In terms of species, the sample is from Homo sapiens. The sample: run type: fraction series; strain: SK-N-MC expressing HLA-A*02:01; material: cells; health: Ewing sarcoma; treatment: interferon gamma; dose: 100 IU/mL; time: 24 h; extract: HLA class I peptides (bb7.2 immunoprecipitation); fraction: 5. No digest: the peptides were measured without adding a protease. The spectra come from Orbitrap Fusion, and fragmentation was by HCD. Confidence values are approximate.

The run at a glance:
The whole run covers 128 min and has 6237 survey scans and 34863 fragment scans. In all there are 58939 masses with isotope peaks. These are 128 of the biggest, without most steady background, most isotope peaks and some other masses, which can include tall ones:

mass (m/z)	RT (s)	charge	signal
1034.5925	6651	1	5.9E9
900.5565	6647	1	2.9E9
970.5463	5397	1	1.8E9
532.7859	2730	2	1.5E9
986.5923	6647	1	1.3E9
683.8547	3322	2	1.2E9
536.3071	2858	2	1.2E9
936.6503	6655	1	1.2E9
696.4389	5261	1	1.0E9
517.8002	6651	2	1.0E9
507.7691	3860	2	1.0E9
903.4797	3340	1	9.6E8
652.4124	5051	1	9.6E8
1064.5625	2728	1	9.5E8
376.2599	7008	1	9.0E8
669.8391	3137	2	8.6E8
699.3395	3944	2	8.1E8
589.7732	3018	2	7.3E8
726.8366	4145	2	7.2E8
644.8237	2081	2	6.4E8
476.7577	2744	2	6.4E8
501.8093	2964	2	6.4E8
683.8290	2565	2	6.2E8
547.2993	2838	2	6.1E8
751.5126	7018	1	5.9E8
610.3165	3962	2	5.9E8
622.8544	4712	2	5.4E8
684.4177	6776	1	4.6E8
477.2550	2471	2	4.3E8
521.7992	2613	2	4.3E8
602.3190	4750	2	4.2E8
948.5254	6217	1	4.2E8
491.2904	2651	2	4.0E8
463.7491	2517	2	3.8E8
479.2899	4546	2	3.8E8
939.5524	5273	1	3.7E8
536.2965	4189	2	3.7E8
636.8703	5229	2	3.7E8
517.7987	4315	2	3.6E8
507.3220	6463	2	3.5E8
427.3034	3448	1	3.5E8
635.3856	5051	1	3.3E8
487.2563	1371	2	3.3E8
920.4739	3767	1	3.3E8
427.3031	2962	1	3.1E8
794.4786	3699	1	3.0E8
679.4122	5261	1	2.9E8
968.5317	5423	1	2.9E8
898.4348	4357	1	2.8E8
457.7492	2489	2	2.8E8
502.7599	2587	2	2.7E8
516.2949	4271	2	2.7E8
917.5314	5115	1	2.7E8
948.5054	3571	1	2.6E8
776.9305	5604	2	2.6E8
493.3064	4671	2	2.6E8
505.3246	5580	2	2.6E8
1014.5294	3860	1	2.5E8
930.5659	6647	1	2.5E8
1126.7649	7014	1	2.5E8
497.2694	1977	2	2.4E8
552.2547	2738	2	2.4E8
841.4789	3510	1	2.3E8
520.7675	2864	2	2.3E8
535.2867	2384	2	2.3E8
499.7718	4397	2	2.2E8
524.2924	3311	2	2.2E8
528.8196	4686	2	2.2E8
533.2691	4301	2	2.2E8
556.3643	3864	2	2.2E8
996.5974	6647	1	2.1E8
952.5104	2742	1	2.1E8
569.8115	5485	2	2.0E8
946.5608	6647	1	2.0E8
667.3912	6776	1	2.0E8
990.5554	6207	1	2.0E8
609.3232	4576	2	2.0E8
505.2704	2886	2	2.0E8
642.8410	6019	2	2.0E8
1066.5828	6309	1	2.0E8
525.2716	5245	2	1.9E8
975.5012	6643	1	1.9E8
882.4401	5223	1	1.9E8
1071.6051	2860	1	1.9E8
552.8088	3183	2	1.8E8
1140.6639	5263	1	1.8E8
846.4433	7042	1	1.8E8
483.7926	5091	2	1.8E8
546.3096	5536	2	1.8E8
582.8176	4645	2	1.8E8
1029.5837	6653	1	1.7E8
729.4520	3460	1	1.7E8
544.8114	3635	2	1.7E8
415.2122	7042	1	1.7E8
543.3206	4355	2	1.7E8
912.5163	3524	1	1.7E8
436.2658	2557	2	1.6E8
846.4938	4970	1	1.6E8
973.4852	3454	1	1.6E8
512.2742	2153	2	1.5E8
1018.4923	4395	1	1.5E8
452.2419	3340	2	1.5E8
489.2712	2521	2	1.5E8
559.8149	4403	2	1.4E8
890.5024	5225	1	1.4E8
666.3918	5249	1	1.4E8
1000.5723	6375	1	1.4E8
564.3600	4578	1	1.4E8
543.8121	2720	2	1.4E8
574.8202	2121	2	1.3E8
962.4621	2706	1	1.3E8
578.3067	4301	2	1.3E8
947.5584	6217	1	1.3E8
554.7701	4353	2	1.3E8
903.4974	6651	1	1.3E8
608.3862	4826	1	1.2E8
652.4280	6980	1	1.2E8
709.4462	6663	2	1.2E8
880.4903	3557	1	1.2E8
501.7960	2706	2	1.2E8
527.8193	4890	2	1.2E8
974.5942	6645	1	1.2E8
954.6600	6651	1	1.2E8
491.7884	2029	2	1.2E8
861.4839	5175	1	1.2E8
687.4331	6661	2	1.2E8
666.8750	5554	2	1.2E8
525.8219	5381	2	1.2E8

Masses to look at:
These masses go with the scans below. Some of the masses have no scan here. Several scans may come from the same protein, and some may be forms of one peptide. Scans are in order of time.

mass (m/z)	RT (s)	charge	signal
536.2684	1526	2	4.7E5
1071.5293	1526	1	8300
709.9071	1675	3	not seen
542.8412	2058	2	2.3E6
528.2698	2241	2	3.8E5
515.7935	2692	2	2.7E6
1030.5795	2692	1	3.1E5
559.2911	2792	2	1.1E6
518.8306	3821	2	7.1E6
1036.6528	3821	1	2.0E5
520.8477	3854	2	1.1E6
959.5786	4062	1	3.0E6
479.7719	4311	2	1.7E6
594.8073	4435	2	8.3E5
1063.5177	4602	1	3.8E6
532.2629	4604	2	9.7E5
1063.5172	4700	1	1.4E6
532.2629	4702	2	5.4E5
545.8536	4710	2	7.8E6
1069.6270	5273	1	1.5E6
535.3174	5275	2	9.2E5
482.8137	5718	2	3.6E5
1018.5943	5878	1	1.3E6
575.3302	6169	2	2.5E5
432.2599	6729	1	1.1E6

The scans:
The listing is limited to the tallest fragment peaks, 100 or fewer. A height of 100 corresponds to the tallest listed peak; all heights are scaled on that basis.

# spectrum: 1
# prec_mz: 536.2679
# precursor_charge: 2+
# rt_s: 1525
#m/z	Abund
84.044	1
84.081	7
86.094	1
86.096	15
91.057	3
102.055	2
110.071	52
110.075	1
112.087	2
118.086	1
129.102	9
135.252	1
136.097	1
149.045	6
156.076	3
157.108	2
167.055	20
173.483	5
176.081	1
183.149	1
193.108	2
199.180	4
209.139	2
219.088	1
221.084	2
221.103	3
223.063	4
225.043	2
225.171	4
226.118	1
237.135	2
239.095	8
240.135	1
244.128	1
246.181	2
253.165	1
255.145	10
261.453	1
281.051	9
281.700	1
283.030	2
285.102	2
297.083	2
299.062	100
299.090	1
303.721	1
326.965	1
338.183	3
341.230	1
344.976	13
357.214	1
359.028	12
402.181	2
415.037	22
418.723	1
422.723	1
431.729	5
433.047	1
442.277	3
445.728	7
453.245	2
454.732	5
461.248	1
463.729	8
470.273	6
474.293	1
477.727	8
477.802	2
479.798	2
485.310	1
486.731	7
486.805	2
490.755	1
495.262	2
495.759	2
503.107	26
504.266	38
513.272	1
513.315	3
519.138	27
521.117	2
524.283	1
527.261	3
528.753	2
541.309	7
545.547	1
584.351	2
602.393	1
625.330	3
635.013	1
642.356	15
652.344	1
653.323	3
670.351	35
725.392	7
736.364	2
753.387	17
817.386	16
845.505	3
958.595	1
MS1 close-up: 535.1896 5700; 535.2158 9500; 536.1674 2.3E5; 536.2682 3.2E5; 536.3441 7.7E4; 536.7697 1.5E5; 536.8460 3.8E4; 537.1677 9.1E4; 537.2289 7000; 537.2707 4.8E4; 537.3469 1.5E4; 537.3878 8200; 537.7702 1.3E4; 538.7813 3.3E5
Possible identities:
  RLAEAEM[Oxidation]HV (prob. 99%)
Source protein: ELKS/Rab6-interacting/CAST family member 1 (ERC1, Q8IUD2)
Annotation:
- imm E-18, 84.04
- imm L/I, 86.10
- imm E, 102.06
- imm H, 110.07
- imm R-17, 112.09
- y1, 118.09
- y2-18, 237.14
- b2-17, 253.17
- y2, 255.15
- y3-64, 338.18
- b3, 341.23
- y3, 402.18
- a4, 442.28
- b4-17, 453.25
- b4, 470.27
- b8^2, 477.73
- p-64^2, 504.27
- a5, 513.32
- b5-17, 524.28
- p-18^2, 527.26
- b5, 541.31
- a6, 642.36
- b6-18, 652.34
- b6-17, 653.32
- b6, 670.35
- b7-64, 753.39
- b7, 817.39

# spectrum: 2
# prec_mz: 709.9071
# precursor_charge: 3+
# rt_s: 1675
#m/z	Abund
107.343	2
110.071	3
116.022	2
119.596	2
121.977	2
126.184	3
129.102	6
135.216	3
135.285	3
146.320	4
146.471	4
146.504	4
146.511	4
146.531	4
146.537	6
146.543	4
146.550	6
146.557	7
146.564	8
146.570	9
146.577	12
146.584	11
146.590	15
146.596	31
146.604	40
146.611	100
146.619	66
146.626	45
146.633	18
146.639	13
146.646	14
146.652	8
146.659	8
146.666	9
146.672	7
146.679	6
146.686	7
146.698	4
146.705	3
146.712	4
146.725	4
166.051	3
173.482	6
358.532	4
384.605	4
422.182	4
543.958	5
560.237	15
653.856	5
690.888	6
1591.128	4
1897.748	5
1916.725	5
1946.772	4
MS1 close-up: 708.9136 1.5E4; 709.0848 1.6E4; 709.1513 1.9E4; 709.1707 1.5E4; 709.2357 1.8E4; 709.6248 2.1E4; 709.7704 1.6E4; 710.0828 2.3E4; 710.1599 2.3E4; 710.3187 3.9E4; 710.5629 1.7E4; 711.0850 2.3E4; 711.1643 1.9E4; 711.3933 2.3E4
Possible identities: no peptide assigned

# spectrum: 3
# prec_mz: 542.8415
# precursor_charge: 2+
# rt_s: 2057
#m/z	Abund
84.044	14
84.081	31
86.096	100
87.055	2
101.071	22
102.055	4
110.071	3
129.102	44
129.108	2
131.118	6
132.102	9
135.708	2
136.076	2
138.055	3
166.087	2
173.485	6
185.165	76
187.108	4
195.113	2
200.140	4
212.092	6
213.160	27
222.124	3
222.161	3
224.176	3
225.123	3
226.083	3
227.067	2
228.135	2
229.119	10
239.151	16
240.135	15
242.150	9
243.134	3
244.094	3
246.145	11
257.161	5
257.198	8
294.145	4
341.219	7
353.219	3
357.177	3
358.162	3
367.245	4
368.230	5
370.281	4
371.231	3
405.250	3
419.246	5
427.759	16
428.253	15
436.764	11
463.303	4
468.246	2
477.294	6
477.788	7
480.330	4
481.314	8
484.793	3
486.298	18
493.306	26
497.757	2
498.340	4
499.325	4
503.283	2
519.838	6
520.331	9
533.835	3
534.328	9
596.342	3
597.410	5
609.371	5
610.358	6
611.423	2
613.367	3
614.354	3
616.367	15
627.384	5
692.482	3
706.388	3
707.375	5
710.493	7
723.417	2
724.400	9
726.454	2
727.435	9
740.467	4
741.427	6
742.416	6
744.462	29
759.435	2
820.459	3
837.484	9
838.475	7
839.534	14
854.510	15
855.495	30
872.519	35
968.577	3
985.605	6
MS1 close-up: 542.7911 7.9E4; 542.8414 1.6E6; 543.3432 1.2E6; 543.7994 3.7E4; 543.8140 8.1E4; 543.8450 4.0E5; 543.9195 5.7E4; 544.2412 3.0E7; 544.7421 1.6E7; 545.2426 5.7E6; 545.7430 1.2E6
Possible identities:
  VLQKKIENL (prob. 99%)
Source protein: ELKS/Rab6-interacting/CAST family member 1 (ERC1, Q8IUD2) (or a close relative)
Annotation:
- imm E-18, 84.04
- imm K-17, 84.08
- imm L/I, 86.10
- imm N, 87.06
- imm Q, 101.07
- imm E, 102.06
- y1, 132.10
- a2, 185.17
- b2, 213.16
- IE-18 internal, 225.12
- EN-18 internal, 226.08
- y2-18, 228.14
- y2-17, 229.12
- LQ internal, 242.15
- IE internal, 243.13
- EN internal, 244.09
- y2, 246.15
- QK internal, 257.16
- KK internal, 257.20
- b3, 341.22
- KIE-18 internal, 353.22
- y3-18, 357.18
- y3-17, 358.16
- KKI internal, 370.28
- KIE internal, 371.23
- y7-18^2, 427.76
- y7-17^2, 428.25
- y7^2, 436.76
- b8^2, 477.29
- y8-17^2, 484.79
- y8^2, 493.31
- LQKK internal, 498.34
- KKIE internal, 499.33
- p-18^2, 533.84
- p-17^2, 534.33
- b5, 597.41
- y5, 616.37
- b6-18, 692.48
- b6, 710.49
- y6-18, 726.45
- y6-17, 727.44
- y6, 744.46
- b7, 839.53
- y7-18, 854.51
- y7-17, 855.50
- y7, 872.52
- y8-17, 968.58
- y8, 985.61

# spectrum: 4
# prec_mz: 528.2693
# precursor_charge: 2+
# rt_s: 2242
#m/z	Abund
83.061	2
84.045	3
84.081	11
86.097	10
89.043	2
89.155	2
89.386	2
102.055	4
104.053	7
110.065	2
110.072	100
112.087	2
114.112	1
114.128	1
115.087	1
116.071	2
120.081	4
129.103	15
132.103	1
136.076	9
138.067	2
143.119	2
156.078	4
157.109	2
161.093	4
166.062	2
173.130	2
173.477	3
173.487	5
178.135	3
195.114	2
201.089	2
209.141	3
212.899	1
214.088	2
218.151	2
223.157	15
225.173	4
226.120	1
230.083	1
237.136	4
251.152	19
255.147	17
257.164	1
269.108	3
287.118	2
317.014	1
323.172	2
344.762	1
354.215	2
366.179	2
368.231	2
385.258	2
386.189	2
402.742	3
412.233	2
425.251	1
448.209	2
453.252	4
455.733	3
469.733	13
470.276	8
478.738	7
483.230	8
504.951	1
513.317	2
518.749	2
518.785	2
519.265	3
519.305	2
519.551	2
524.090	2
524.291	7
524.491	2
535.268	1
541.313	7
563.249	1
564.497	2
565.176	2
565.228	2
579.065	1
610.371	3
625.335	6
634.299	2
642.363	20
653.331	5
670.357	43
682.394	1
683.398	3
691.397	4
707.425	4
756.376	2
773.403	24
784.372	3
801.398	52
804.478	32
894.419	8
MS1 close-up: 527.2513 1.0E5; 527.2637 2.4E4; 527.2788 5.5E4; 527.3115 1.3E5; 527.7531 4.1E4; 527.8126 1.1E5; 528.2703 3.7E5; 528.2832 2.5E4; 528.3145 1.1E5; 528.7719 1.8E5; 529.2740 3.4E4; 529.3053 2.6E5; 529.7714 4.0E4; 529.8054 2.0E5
Against scan 1, the neutral mass is about 16.00 Da lighter. Recurring here: scan 1's b4, b5, b6 and y2. Moved by the same mass, divided by the ion's charge: scan 1's b7 to 801.40, b8^2 to 469.73, y3 to 386.19.
Possible identities:
  RLAEAEMHV (prob. 99%)
Source protein: ELKS/Rab6-interacting/CAST family member 1 (ERC1, Q8IUD2)
Annotation:
- imm E-18, 84.05
- imm L/I, 86.10
- imm E, 102.06
- imm M, 104.05
- imm H, 110.07
- imm R-17, 112.09
- AE internal, 201.09
- y2-18, 237.14
- y2, 255.15
- MH internal, 269.11
- y3, 386.19
- b4-17, 453.25
- b8^2, 469.73
- b4, 470.28
- a5, 513.32
- p-18^2, 519.27
- b5-17, 524.29
- b5, 541.31
- a6, 642.36
- b6-17, 653.33
- b6, 670.36
- a7, 773.40
- b7-17, 784.37
- b7, 801.40

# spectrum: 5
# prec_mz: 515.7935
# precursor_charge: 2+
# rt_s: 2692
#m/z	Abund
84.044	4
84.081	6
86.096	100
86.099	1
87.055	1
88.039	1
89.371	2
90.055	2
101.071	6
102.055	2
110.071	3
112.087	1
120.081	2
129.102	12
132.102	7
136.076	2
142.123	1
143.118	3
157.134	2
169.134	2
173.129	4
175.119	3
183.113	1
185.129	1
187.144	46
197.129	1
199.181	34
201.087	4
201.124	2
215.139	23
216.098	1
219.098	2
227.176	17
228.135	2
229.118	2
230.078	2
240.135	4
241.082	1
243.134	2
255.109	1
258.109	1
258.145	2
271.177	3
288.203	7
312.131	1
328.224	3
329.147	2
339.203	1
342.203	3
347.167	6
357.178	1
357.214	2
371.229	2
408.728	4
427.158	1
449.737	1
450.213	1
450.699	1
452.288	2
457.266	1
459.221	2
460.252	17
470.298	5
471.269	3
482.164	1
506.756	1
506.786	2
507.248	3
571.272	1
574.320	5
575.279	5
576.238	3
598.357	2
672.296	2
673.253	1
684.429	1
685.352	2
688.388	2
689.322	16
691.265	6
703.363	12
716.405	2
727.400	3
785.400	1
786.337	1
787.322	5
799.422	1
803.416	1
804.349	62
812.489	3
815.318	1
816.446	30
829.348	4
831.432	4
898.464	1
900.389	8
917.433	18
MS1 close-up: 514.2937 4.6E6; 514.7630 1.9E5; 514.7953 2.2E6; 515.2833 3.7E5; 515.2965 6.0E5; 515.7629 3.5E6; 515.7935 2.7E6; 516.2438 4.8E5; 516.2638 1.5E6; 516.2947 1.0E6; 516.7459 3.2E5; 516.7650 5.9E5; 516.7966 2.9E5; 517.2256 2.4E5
Possible identities:
  TLIEKVQEA (prob. 99%)
Source protein: Histone-lysine N-methyltransferase 2B (KMT2B, Q9UMN6)
Annotation:
- imm E-18, 84.04
- imm K-17, 84.08
- imm L/I, 86.10
- y1, 90.06
- imm Q, 101.07
- imm E, 102.06
- a2, 187.14
- b2-18, 197.13
- y2-18, 201.09
- b2, 215.14
- y2, 219.10
- VQ internal, 228.14
- EK-18 internal, 240.14
- IE internal, 243.13
- QE internal, 258.11
- EK internal, 258.15
- b3, 328.22
- y3-18, 329.15
- EKV-18 internal, 339.20
- VQE internal, 357.18
- EKV internal, 357.21
- IEK internal, 371.23
- y7^2, 408.73
- b4, 457.27
- IEKV internal, 470.30
- b8^2, 471.27
- p-18^2, 506.79
- y5, 574.32
- b6, 684.43
- y6-18, 685.35
- y6, 703.36
- y7-17, 799.42
- b7, 812.49
- y7, 816.45
Probably mixed in: ILDNDGDRL (2+, m/z 515.76): y1 132.10, b2 227.18, y2 288.20, b3 342.20, y4 460.25, b5 571.27, y5 575.28, y6 689.32, y7 804.35, y8 917.43

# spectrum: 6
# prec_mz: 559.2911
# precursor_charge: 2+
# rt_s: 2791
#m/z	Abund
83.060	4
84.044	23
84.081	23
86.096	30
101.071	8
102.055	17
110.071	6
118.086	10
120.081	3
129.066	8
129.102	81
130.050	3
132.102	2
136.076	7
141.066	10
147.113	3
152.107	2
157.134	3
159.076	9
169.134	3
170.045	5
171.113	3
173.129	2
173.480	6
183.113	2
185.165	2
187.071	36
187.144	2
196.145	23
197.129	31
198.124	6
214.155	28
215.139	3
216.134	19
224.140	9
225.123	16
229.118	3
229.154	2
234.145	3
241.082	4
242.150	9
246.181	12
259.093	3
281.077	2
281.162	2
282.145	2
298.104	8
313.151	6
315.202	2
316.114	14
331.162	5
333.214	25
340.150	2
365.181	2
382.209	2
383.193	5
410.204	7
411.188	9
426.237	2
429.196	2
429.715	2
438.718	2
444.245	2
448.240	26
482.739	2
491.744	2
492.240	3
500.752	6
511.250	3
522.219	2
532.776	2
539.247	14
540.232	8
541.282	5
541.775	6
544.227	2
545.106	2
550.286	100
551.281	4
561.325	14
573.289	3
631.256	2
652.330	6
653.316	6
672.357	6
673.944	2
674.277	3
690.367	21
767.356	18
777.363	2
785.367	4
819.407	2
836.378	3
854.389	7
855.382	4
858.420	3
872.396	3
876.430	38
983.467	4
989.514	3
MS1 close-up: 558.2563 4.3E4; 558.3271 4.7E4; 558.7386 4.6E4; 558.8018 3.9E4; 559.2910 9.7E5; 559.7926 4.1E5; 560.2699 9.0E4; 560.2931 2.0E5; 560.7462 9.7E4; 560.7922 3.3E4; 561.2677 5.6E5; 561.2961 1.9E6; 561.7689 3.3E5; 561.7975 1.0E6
Possible identities:
  QLGEEIDSKV (prob. 99%)
Source protein: Nucleolar RNA helicase 2 (DDX21, Q9NR30)
Annotation:
- imm E-18, 84.04
- imm K-17, 84.08
- imm L/I, 86.10
- a1, 101.07
- imm E, 102.06
- y1, 118.09
- GE-28 internal, 159.08
- LG internal, 171.11
- GE internal, 187.07
- SK-18 internal, 198.12
- a2, 214.16
- SK internal, 216.13
- b2-18, 224.14
- b2-17, 225.12
- ID internal, 229.12
- y2-17, 229.15
- EE-18 internal, 241.08
- b2, 242.15
- y2, 246.18
- EE internal, 259.09
- y5^2, 281.16
- b3-17, 282.15
- GEE-18 internal, 298.10
- DSK-18 internal, 313.15
- y3-18, 315.20
- GEE internal, 316.11
- DSK internal, 331.16
- y3, 333.21
- y7^2, 410.20
- b4-17, 411.19
- LGEE internal, 429.20
- y8-18^2, 429.72
- y8^2, 438.72
- IDSK internal, 444.25
- y4, 448.24
- b9-18^2, 491.74
- b9-17^2, 492.24
- b9^2, 500.75
- b5-18, 539.25
- b5-17, 540.23
- p-18^2, 550.29
- y5, 561.33
- b6-18, 652.33
- b6-17, 653.32
- y6-18, 672.36
- y6, 690.37
- b7-18, 767.36
- b7, 785.37
- y7, 819.41
- b8-18, 854.39
- y8-18, 858.42
- b8, 872.40
- y8, 876.43
- b9-17, 983.47
- y9, 989.51

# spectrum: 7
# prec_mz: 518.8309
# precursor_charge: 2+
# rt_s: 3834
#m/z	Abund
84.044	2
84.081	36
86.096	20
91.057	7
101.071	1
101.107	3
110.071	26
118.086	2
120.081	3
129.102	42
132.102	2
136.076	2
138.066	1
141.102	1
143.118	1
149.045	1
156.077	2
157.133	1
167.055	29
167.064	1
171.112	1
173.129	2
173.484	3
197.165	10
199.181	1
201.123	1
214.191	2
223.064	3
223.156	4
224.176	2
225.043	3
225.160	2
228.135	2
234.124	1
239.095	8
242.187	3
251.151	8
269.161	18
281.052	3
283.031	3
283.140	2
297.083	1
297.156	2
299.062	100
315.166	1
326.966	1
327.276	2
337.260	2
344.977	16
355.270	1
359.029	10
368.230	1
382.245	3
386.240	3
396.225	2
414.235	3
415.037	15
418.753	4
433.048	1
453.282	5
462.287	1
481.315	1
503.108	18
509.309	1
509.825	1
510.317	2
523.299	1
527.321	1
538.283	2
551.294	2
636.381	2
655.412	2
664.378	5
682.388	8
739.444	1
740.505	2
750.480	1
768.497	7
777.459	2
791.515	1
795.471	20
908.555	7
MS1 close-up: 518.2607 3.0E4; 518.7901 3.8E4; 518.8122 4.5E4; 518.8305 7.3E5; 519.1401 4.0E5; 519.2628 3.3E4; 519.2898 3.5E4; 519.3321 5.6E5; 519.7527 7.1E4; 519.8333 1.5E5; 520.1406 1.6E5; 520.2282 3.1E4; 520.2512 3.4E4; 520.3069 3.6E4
Possible identities:
  KILGGSVLHL (prob. 99%)
Source protein: Ubiquitin-like protein NEDD8 (NEDD8, Q15843)
Annotation:
- imm K-17, 84.08
- imm L/I, 86.10
- a1, 101.11
- imm H, 110.07
- y1, 132.10
- a2, 214.19
- b2-18, 224.18
- b2-17, 225.16
- LGG internal, 228.14
- b2, 242.19
- y2-18, 251.15
- y2, 269.16
- LGGS internal, 315.17
- a3, 327.28
- b3-18, 337.26
- b3, 355.27
- y3, 382.25
- b9^2, 453.28
- y4, 481.32
- p-18^2, 509.83
- p-17^2, 510.32
- b7, 655.41
- y7-18, 664.38
- y7, 682.39
- a8, 740.51
- b8-18, 750.48
- b8, 768.50
- y8-18, 777.46
- y8, 795.47
- y9, 908.56

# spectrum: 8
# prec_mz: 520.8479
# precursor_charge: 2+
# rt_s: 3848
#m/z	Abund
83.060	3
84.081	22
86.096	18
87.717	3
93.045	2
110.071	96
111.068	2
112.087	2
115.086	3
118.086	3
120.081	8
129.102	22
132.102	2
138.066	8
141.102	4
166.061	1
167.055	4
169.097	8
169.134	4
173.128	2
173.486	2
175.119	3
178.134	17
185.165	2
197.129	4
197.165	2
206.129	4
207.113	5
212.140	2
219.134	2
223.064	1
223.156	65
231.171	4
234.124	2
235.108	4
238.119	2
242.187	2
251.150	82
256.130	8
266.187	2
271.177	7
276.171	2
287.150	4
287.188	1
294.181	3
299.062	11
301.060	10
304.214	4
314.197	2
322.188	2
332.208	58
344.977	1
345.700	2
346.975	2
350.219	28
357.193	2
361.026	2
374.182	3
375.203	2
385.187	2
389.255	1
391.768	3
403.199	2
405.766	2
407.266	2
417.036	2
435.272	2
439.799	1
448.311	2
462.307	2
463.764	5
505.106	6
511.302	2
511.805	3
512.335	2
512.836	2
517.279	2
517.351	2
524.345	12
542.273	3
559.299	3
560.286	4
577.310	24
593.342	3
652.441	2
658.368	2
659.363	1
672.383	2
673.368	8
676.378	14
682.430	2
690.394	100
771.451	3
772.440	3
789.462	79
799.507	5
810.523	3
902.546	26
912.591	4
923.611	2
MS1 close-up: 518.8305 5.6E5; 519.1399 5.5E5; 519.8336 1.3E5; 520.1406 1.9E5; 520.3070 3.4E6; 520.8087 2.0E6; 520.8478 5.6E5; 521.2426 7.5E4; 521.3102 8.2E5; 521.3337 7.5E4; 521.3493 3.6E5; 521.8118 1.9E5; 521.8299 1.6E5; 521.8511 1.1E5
Possible identities:
  KLFKPPVLV (prob. 90%)
Source protein: Probable ATP-dependent RNA helicase DDX59 (DDX59, Q5T1V6)
Annotation:
- imm K-17, 84.08
- imm L/I, 86.10
- y1, 118.09
- imm F, 120.08
- y2, 231.17
- b2, 242.19
- b3, 389.26
- b7^2, 405.77
- b8^2, 462.31
- p-17^2, 512.34
- p-17^2 isotope, 512.84
- b4, 517.35
- y5, 524.35
- y6, 652.44
- y7, 799.51
- b7, 810.52
- y8, 912.59
- b8, 923.61
Probably mixed in: HLVPASFRL (2+, m/z 520.31): y1 132.10, b2 251.15, b3 350.22, y3 435.27, y5 593.34, y6 690.39, y7 789.46, y8 902.55

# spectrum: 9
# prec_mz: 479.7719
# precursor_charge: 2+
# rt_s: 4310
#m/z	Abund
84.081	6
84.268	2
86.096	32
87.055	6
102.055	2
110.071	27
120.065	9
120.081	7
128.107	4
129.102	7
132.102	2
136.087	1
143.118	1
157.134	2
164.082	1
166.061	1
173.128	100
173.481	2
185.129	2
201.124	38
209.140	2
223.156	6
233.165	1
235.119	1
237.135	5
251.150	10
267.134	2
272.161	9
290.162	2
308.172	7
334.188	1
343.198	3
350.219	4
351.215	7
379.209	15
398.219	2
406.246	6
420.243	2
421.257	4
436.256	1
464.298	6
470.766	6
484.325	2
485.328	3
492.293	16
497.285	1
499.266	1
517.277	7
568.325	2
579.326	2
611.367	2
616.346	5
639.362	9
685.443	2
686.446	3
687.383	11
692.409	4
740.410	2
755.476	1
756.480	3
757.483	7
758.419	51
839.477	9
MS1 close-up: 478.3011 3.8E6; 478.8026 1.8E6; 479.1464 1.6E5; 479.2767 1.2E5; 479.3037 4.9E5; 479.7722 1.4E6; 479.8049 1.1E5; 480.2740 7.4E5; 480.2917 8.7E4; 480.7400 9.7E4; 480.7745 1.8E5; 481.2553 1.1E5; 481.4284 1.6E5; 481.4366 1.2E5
Possible identities:
  SLAAVHLFT (prob. 99%)
Source protein: Vacuolar protein sorting-associated protein 51 homolog (VPS51, Q9UID3)
Annotation:
- imm L/I, 86.10
- y1-18, 102.06
- imm H, 110.07
- y1, 120.07
- imm F, 120.08
- LA-28 internal, 157.13
- a2, 173.13
- LA internal, 185.13
- b2, 201.12
- VH-28 internal, 209.14
- HL-28 internal, 223.16
- VH internal, 237.14
- HL internal, 251.15
- y2, 267.13
- b3, 272.16
- AVH internal, 308.17
- b4, 343.20
- VHL internal, 350.22
- AAVH internal, 379.21
- HLF internal, 398.22
- b8^2, 420.24
- AVHL internal, 421.26
- y8^2, 436.26
- p-18^2, 470.77
- VHLF internal, 497.29
- y4-18, 499.27
- y4, 517.28
- b6, 579.33
- y5, 616.35
- y6, 687.38
- b7, 692.41
- y7-18, 740.41
- y7, 758.42
- b8, 839.48

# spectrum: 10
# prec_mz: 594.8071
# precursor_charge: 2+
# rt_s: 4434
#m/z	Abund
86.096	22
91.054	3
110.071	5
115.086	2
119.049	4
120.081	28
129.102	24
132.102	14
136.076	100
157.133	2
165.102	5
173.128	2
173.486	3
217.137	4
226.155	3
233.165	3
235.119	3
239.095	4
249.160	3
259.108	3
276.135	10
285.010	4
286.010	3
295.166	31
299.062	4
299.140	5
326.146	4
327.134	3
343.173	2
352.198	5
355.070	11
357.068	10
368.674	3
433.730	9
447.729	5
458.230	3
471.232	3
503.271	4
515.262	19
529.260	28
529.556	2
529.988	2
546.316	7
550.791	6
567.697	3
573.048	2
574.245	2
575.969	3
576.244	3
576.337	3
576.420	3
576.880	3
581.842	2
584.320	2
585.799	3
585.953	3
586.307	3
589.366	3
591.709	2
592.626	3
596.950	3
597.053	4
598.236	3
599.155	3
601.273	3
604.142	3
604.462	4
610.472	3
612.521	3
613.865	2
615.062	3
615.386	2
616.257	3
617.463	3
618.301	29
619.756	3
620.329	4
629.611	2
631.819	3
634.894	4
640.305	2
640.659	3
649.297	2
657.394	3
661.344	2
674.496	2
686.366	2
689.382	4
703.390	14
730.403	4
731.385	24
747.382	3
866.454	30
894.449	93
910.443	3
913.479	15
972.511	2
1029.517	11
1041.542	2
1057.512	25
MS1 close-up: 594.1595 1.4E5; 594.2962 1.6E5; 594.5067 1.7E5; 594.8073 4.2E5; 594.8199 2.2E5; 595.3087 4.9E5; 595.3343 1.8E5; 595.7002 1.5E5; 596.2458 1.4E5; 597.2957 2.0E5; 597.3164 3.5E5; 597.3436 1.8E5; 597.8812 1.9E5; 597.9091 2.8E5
Possible identities:
  FQARDIYYL (prob. 99%)
Source protein: von Willebrand factor A domain-containing protein 8 (VWA8, A3KMH1)
Annotation:
- imm L/I, 86.10
- imm F, 120.08
- y1, 132.10
- imm Y, 136.08
- b2-17, 259.11
- b2, 276.14
- y2, 295.17
- YY-28 internal, 299.14
- YY internal, 327.13
- ARD internal, 343.17
- b7^2, 447.73
- y3, 458.23
- QARD internal, 471.23
- b4, 503.27
- b8^2, 529.26
- p-18^2, 585.80
- b5-17, 601.27
- b5, 618.30
- a6, 703.39
- b6, 731.39
- a7, 866.45
- b7, 894.45
- y7, 913.48
- a8, 1029.52
- y8, 1041.54
- b8, 1057.51

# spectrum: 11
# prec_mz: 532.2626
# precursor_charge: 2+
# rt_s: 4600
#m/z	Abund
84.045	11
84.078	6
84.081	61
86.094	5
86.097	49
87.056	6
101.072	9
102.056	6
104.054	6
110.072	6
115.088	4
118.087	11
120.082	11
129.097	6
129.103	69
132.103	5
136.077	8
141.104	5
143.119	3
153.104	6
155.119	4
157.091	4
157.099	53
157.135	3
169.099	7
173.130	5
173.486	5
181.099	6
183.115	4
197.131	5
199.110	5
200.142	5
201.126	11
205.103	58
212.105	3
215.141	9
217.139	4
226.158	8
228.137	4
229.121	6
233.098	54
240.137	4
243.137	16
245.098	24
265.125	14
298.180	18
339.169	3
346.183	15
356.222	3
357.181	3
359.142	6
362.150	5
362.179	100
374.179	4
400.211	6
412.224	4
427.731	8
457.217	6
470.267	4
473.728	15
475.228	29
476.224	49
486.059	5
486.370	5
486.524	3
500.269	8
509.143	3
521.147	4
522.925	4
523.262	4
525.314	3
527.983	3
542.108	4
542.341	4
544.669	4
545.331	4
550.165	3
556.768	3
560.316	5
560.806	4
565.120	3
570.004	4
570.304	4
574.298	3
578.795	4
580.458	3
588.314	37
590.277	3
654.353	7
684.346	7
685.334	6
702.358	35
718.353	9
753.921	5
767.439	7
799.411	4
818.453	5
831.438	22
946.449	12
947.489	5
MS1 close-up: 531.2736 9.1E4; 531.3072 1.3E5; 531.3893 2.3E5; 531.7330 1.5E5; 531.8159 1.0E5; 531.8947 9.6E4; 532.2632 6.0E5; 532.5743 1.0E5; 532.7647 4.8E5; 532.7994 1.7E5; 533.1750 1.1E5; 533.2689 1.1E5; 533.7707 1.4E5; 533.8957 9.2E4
Possible identities:
  TMIEINPM[Oxidation]V (prob. 99%)
Source protein: Succinate--CoA ligase [ADP-forming] subunit beta, mitochondrial (SUCLA2, Q9P2R7)
Annotation:
- imm E-18, 84.05
- imm L/I, 86.10
- imm N, 87.06
- imm E, 102.06
- imm M, 104.05
- y1, 118.09
- IN-28 internal, 200.14
- y2-64, 201.13
- a2, 205.10
- NP internal, 212.11
- IE-28 internal, 215.14
- IN internal, 228.14
- b2, 233.10
- IE internal, 243.14
- PM[Oxidation] internal, 245.10
- y2, 265.13
- y3-64, 298.18
- EIN-18 internal, 339.17
- b3, 346.18
- IEI internal, 356.22
- EIN internal, 357.18
- NPM[Oxidation] internal, 359.14
- y3, 362.18
- MIE internal, 374.18
- y4-64, 412.22
- b4-18, 457.22
- IEIN internal, 470.27
- b4, 475.23
- y4, 476.22
- p-64^2, 500.27
- p-18^2, 523.26
- a5, 560.32
- b5-18, 570.30
- b5, 588.31
- y6-64, 654.35
- b6-18, 684.35
- b6-17, 685.33
- b6, 702.36
- y6, 718.35
- y7-64, 767.44
- b7, 799.41
- y7, 831.44
- b8, 946.45

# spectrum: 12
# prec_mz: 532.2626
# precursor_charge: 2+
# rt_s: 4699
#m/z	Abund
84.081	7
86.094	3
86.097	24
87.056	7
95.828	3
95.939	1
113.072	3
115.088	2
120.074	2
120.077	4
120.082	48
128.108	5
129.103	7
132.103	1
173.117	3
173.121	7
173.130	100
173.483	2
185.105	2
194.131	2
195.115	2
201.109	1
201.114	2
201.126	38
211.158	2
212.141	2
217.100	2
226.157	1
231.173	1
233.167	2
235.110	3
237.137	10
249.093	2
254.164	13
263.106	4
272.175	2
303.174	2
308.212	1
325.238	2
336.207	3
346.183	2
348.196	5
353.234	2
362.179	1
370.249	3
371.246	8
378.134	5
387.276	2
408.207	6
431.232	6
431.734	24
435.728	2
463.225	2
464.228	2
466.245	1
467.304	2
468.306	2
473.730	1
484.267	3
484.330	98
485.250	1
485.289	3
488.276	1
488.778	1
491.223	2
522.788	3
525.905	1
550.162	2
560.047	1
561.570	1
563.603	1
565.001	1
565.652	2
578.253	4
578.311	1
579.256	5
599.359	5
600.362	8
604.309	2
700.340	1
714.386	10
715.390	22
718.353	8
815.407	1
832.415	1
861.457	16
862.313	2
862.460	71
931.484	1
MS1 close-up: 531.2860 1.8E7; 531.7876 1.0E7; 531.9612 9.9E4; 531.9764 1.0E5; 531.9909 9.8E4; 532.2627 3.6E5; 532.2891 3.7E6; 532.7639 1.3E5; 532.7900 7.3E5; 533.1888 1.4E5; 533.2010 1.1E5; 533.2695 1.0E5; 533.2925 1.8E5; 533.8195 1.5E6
Possible identities:
  TM[Oxidation]IEINPMV (prob. 90%)
Source protein: Succinate--CoA ligase [ADP-forming] subunit beta, mitochondrial (SUCLA2, Q9P2R7)
Annotation:
- imm L/I, 86.10
- imm N, 87.06
- b2, 249.09
- y3, 346.18
- b3, 362.18
- b4, 491.22
- b5, 604.31
- b6-18, 700.34
- b6, 718.35
- b7, 815.41
Probably mixed in: SLFDDPRVL (2+, m/z 531.29): y1 132.10, b2 201.13, y2 231.17, b3 348.20, y3 387.28, b4 463.23, y4 484.33, b5 578.25, y5 599.36, y6 714.39, y7 861.46

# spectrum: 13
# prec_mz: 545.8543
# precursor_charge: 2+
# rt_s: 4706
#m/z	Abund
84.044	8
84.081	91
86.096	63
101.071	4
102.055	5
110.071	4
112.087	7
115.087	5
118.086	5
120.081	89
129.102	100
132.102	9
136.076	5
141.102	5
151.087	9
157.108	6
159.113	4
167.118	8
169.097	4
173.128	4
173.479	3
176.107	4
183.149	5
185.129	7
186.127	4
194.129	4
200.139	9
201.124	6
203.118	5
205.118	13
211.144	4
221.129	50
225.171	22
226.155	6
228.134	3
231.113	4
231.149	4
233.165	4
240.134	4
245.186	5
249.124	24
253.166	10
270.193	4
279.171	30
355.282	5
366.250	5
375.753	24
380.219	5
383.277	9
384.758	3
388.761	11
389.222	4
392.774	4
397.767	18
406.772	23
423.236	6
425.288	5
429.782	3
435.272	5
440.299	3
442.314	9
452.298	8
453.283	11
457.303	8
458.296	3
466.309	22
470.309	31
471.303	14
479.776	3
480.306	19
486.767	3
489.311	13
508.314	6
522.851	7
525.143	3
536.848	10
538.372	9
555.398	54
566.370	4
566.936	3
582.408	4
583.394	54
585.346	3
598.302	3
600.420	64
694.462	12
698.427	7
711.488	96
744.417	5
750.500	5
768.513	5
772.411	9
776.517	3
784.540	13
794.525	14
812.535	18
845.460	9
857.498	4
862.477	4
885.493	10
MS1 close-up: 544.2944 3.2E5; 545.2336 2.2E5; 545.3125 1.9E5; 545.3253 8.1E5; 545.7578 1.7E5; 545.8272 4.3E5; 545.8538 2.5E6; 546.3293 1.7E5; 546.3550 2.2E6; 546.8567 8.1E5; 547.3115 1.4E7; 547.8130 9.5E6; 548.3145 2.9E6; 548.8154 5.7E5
Possible identities:
  RLLSIKTFL (prob. 99%)
Source protein: Phospholipid-transporting ATPase IF (ATP11B, Q9Y2G3)
Annotation:
- imm K-17, 84.08
- imm L/I, 86.10
- imm R-17, 112.09
- imm F, 120.08
- y1, 132.10
- LS-28 internal, 173.13
- LS internal, 201.12
- TF-28 internal, 221.13
- TF-18 internal, 231.11
- TF internal, 249.12
- b2-17, 253.17
- b2, 270.19
- y2, 279.17
- a3, 355.28
- b3-17, 366.25
- y3, 380.22
- b3, 383.28
- b7-18^2, 397.77
- b7^2, 406.77
- a4, 442.31
- b4-18, 452.30
- b4-17, 453.28
- b4, 470.31
- b8-18^2, 471.30
- b8^2, 480.31
- y4, 508.31
- p-18^2, 536.85
- a5, 555.40
- b5-17, 566.37
- b5, 583.39
- b6-17, 694.46
- b6, 711.49
- a7, 784.54
- b7-18, 794.53
- b7, 812.54

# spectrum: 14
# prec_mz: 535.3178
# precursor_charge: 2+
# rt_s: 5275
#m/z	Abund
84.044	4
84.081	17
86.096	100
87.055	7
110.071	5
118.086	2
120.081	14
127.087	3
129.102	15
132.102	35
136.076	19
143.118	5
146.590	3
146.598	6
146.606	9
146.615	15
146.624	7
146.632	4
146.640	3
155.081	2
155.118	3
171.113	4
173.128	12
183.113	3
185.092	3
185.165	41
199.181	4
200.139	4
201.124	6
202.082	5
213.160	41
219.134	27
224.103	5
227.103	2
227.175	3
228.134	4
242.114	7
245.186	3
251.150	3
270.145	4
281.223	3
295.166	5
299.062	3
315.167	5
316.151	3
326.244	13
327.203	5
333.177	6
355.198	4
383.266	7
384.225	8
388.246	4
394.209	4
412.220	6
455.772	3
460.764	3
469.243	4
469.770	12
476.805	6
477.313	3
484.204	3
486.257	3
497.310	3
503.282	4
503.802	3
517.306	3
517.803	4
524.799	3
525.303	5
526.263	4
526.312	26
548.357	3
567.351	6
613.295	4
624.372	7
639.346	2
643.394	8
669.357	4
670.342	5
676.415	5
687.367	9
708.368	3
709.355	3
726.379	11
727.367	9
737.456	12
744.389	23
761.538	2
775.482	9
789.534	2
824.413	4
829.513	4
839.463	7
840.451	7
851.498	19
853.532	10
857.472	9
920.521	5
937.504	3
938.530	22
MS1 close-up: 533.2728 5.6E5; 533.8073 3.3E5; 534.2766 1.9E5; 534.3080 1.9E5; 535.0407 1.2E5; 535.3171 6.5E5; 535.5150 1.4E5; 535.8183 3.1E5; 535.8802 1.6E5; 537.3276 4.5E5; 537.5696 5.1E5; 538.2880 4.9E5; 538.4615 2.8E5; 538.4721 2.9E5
Possible identities:
  VLLGPSGLNSI (prob. 99%)
Source protein: Transmembrane and coiled-coil domain-containing protein 3 (TMCO3, Q6UWJ1)
Annotation:
- imm L/I, 86.10
- imm N, 87.06
- GP-28 internal, 127.09
- y1, 132.10
- LG-28 internal, 143.12
- GP internal, 155.08
- LG internal, 171.11
- PS internal, 185.09
- a2, 185.17
- LL-28 internal, 199.18
- LN-28 internal, 200.14
- y2-18, 201.12
- NS internal, 202.08
- b2, 213.16
- y2, 219.13
- GPS-18 internal, 224.10
- LL internal, 227.18
- LN internal, 228.13
- GPS internal, 242.11
- y3-18, 315.17
- y3-17, 316.15
- b3, 326.24
- y3, 333.18
- LGPS internal, 355.20
- b4, 383.27
- PSGLN internal, 469.24
- y5-17, 486.26
- y5, 503.28
- p-18^2, 526.31
- b6, 567.35
- b7, 624.37
- y7-18, 669.36
- y7-17, 670.34
- y7, 687.37
- y8-18, 726.38
- y8-17, 727.37
- b8, 737.46
- y8, 744.39
- y9-18, 839.46
- y9-17, 840.45
- b9, 851.50
- y9, 857.47
- b10-18, 920.52
- b10, 938.53

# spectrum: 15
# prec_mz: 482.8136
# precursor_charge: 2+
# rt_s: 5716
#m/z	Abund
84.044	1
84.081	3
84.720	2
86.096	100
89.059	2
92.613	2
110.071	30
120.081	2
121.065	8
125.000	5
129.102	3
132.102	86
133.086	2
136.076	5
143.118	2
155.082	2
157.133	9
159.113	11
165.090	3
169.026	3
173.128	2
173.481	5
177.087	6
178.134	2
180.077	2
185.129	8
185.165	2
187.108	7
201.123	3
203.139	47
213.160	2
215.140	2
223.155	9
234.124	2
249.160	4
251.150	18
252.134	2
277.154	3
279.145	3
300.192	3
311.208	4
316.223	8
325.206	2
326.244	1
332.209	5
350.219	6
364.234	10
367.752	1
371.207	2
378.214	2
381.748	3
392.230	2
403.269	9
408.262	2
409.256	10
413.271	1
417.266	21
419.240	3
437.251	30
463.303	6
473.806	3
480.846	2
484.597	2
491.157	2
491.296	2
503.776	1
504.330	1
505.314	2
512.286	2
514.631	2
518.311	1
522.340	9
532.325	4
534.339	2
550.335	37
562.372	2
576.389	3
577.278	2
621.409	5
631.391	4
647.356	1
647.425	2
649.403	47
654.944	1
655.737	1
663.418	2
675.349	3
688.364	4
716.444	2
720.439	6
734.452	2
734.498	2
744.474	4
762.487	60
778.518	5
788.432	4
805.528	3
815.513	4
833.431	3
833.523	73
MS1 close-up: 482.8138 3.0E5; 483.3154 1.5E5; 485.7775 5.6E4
Possible identities:
  SVLHLVLAL (prob. 99%)
Source protein: Ubiquitin-like protein NEDD8 (NEDD8, Q15843)
Annotation:
- imm L/I, 86.10
- imm H, 110.07
- y1, 132.10
- a2, 159.11
- y2-18, 185.13
- VL-28 internal, 185.17
- b2, 187.11
- y2, 203.14
- VL internal, 213.16
- LH-28 internal, 223.16
- LH internal, 251.15
- b3, 300.19
- y3, 316.22
- b6^2, 325.21
- LVL internal, 326.24
- VLH internal, 350.22
- LHL internal, 364.23
- b7^2, 381.75
- b8-18^2, 408.26
- a4, 409.26
- b8^2, 417.27
- b4-18, 419.24
- b4, 437.25
- VLHL internal, 463.30
- p-18^2, 473.81
- a5, 522.34
- b5-18, 532.33
- b5, 550.34
- a6, 621.41
- b6-18, 631.39
- b6, 649.40
- a7, 734.50
- b7-18, 744.47
- b7, 762.49
- y7, 778.52
- a8, 805.53
- b8-18, 815.51
- b8, 833.52

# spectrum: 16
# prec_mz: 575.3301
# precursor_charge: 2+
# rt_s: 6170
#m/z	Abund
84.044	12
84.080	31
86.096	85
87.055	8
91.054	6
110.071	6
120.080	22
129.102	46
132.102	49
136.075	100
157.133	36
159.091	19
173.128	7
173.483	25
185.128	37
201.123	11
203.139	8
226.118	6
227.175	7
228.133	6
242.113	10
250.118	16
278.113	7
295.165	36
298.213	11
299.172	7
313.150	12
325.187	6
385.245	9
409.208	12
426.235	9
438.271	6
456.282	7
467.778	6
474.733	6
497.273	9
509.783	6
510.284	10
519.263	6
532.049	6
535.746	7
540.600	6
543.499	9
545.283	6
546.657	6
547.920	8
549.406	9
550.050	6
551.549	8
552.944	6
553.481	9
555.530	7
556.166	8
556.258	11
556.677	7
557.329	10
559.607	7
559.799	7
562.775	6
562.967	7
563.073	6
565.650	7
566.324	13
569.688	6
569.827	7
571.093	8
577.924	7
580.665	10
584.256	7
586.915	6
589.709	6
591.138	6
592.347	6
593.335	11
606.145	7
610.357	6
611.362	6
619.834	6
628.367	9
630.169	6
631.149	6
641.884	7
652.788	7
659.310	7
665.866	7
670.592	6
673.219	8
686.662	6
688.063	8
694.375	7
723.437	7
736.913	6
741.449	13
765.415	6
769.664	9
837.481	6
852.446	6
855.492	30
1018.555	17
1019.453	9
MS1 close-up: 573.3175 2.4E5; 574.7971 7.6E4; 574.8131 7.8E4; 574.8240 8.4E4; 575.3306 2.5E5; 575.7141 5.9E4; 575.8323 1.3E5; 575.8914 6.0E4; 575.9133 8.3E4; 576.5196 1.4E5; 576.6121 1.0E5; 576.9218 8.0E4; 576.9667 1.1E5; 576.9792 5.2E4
Possible identities:
  ALLSATALNYL (prob. 99%)
Source protein: Serine incorporator 1 (SERINC1, Q9NRX5)
Annotation:
- imm L/I, 86.10
- imm N, 87.06
- y1, 132.10
- imm Y, 136.08
- a2, 157.13
- LS-28 internal, 173.13
- b2, 185.13
- LS internal, 201.12
- LL internal, 227.18
- LN internal, 228.13
- NY-28 internal, 250.12
- NY internal, 278.11
- y2, 295.17
- b3, 298.21
- ALN internal, 299.17
- b4, 385.25
- y3, 409.21
- b5-18, 438.27
- b5, 456.28
- b6, 557.33
- p-18^2, 566.32
- y5, 593.34
- b7-18, 610.36
- b7, 628.37
- y6, 694.38
- b8-18, 723.44
- b8, 741.45
- y7, 765.42
- b9-18, 837.48
- y8, 852.45
- b9, 855.49
- b10, 1018.56

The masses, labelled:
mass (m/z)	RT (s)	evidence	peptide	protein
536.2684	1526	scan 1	RLAEAEM[Oxidation]HV	ERC1
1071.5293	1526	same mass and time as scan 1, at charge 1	RLAEAEM[Oxidation]HV	ERC1
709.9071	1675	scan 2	unassigned	-
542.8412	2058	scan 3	VLQKKIENL	ERC1 (or a close relative)
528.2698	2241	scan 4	RLAEAEMHV	ERC1
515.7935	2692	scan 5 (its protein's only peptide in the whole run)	TLIEKVQEA	KMT2B (rests on one peptide)
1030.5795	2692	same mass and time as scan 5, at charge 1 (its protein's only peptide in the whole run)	TLIEKVQEA	KMT2B (rests on one peptide)
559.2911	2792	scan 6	QLGEEIDSKV	DDX21
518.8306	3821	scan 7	KILGGSVLHL	NEDD8
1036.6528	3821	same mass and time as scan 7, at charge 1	KILGGSVLHL	NEDD8
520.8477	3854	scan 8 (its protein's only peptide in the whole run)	KLFKPPVLV	DDX59 (rests on one peptide)
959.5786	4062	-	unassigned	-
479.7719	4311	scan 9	SLAAVHLFT	VPS51
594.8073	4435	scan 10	FQARDIYYL	VWA8
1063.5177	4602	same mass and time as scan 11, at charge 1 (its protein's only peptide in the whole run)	TMIEINPM[Oxidation]V	SUCLA2 (rests on one peptide)
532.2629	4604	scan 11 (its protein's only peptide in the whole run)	TMIEINPM[Oxidation]V	SUCLA2 (rests on one peptide)
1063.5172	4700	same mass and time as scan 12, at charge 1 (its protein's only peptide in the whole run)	TM[Oxidation]IEINPMV	SUCLA2 (rests on one peptide)
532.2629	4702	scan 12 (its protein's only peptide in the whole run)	TM[Oxidation]IEINPMV	SUCLA2 (rests on one peptide)
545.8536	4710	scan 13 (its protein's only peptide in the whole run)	RLLSIKTFL	ATP11B (rests on one peptide)
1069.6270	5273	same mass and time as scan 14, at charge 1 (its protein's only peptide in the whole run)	VLLGPSGLNSI	TMCO3 (rests on one peptide)
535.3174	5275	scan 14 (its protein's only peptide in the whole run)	VLLGPSGLNSI	TMCO3 (rests on one peptide)
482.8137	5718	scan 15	SVLHLVLAL	NEDD8
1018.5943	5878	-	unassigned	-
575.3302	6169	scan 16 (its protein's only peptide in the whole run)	ALLSATALNYL	SERINC1 (rests on one peptide)
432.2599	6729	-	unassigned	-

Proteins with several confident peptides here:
- Scans 1, 3 and 4: 2 peptides of ELKS/Rab6-interacting/CAST family member 1 (ERC1, Q8IUD2). These scans cover residues 335-343 and 575-583 of its 1116 residues. 1 of the peptides could also come from a close relative.
- Scans 7 and 15: 2 peptides of Ubiquitin-like protein NEDD8 (NEDD8, Q15843). These scans cover residues 60-73 of its 81 residues.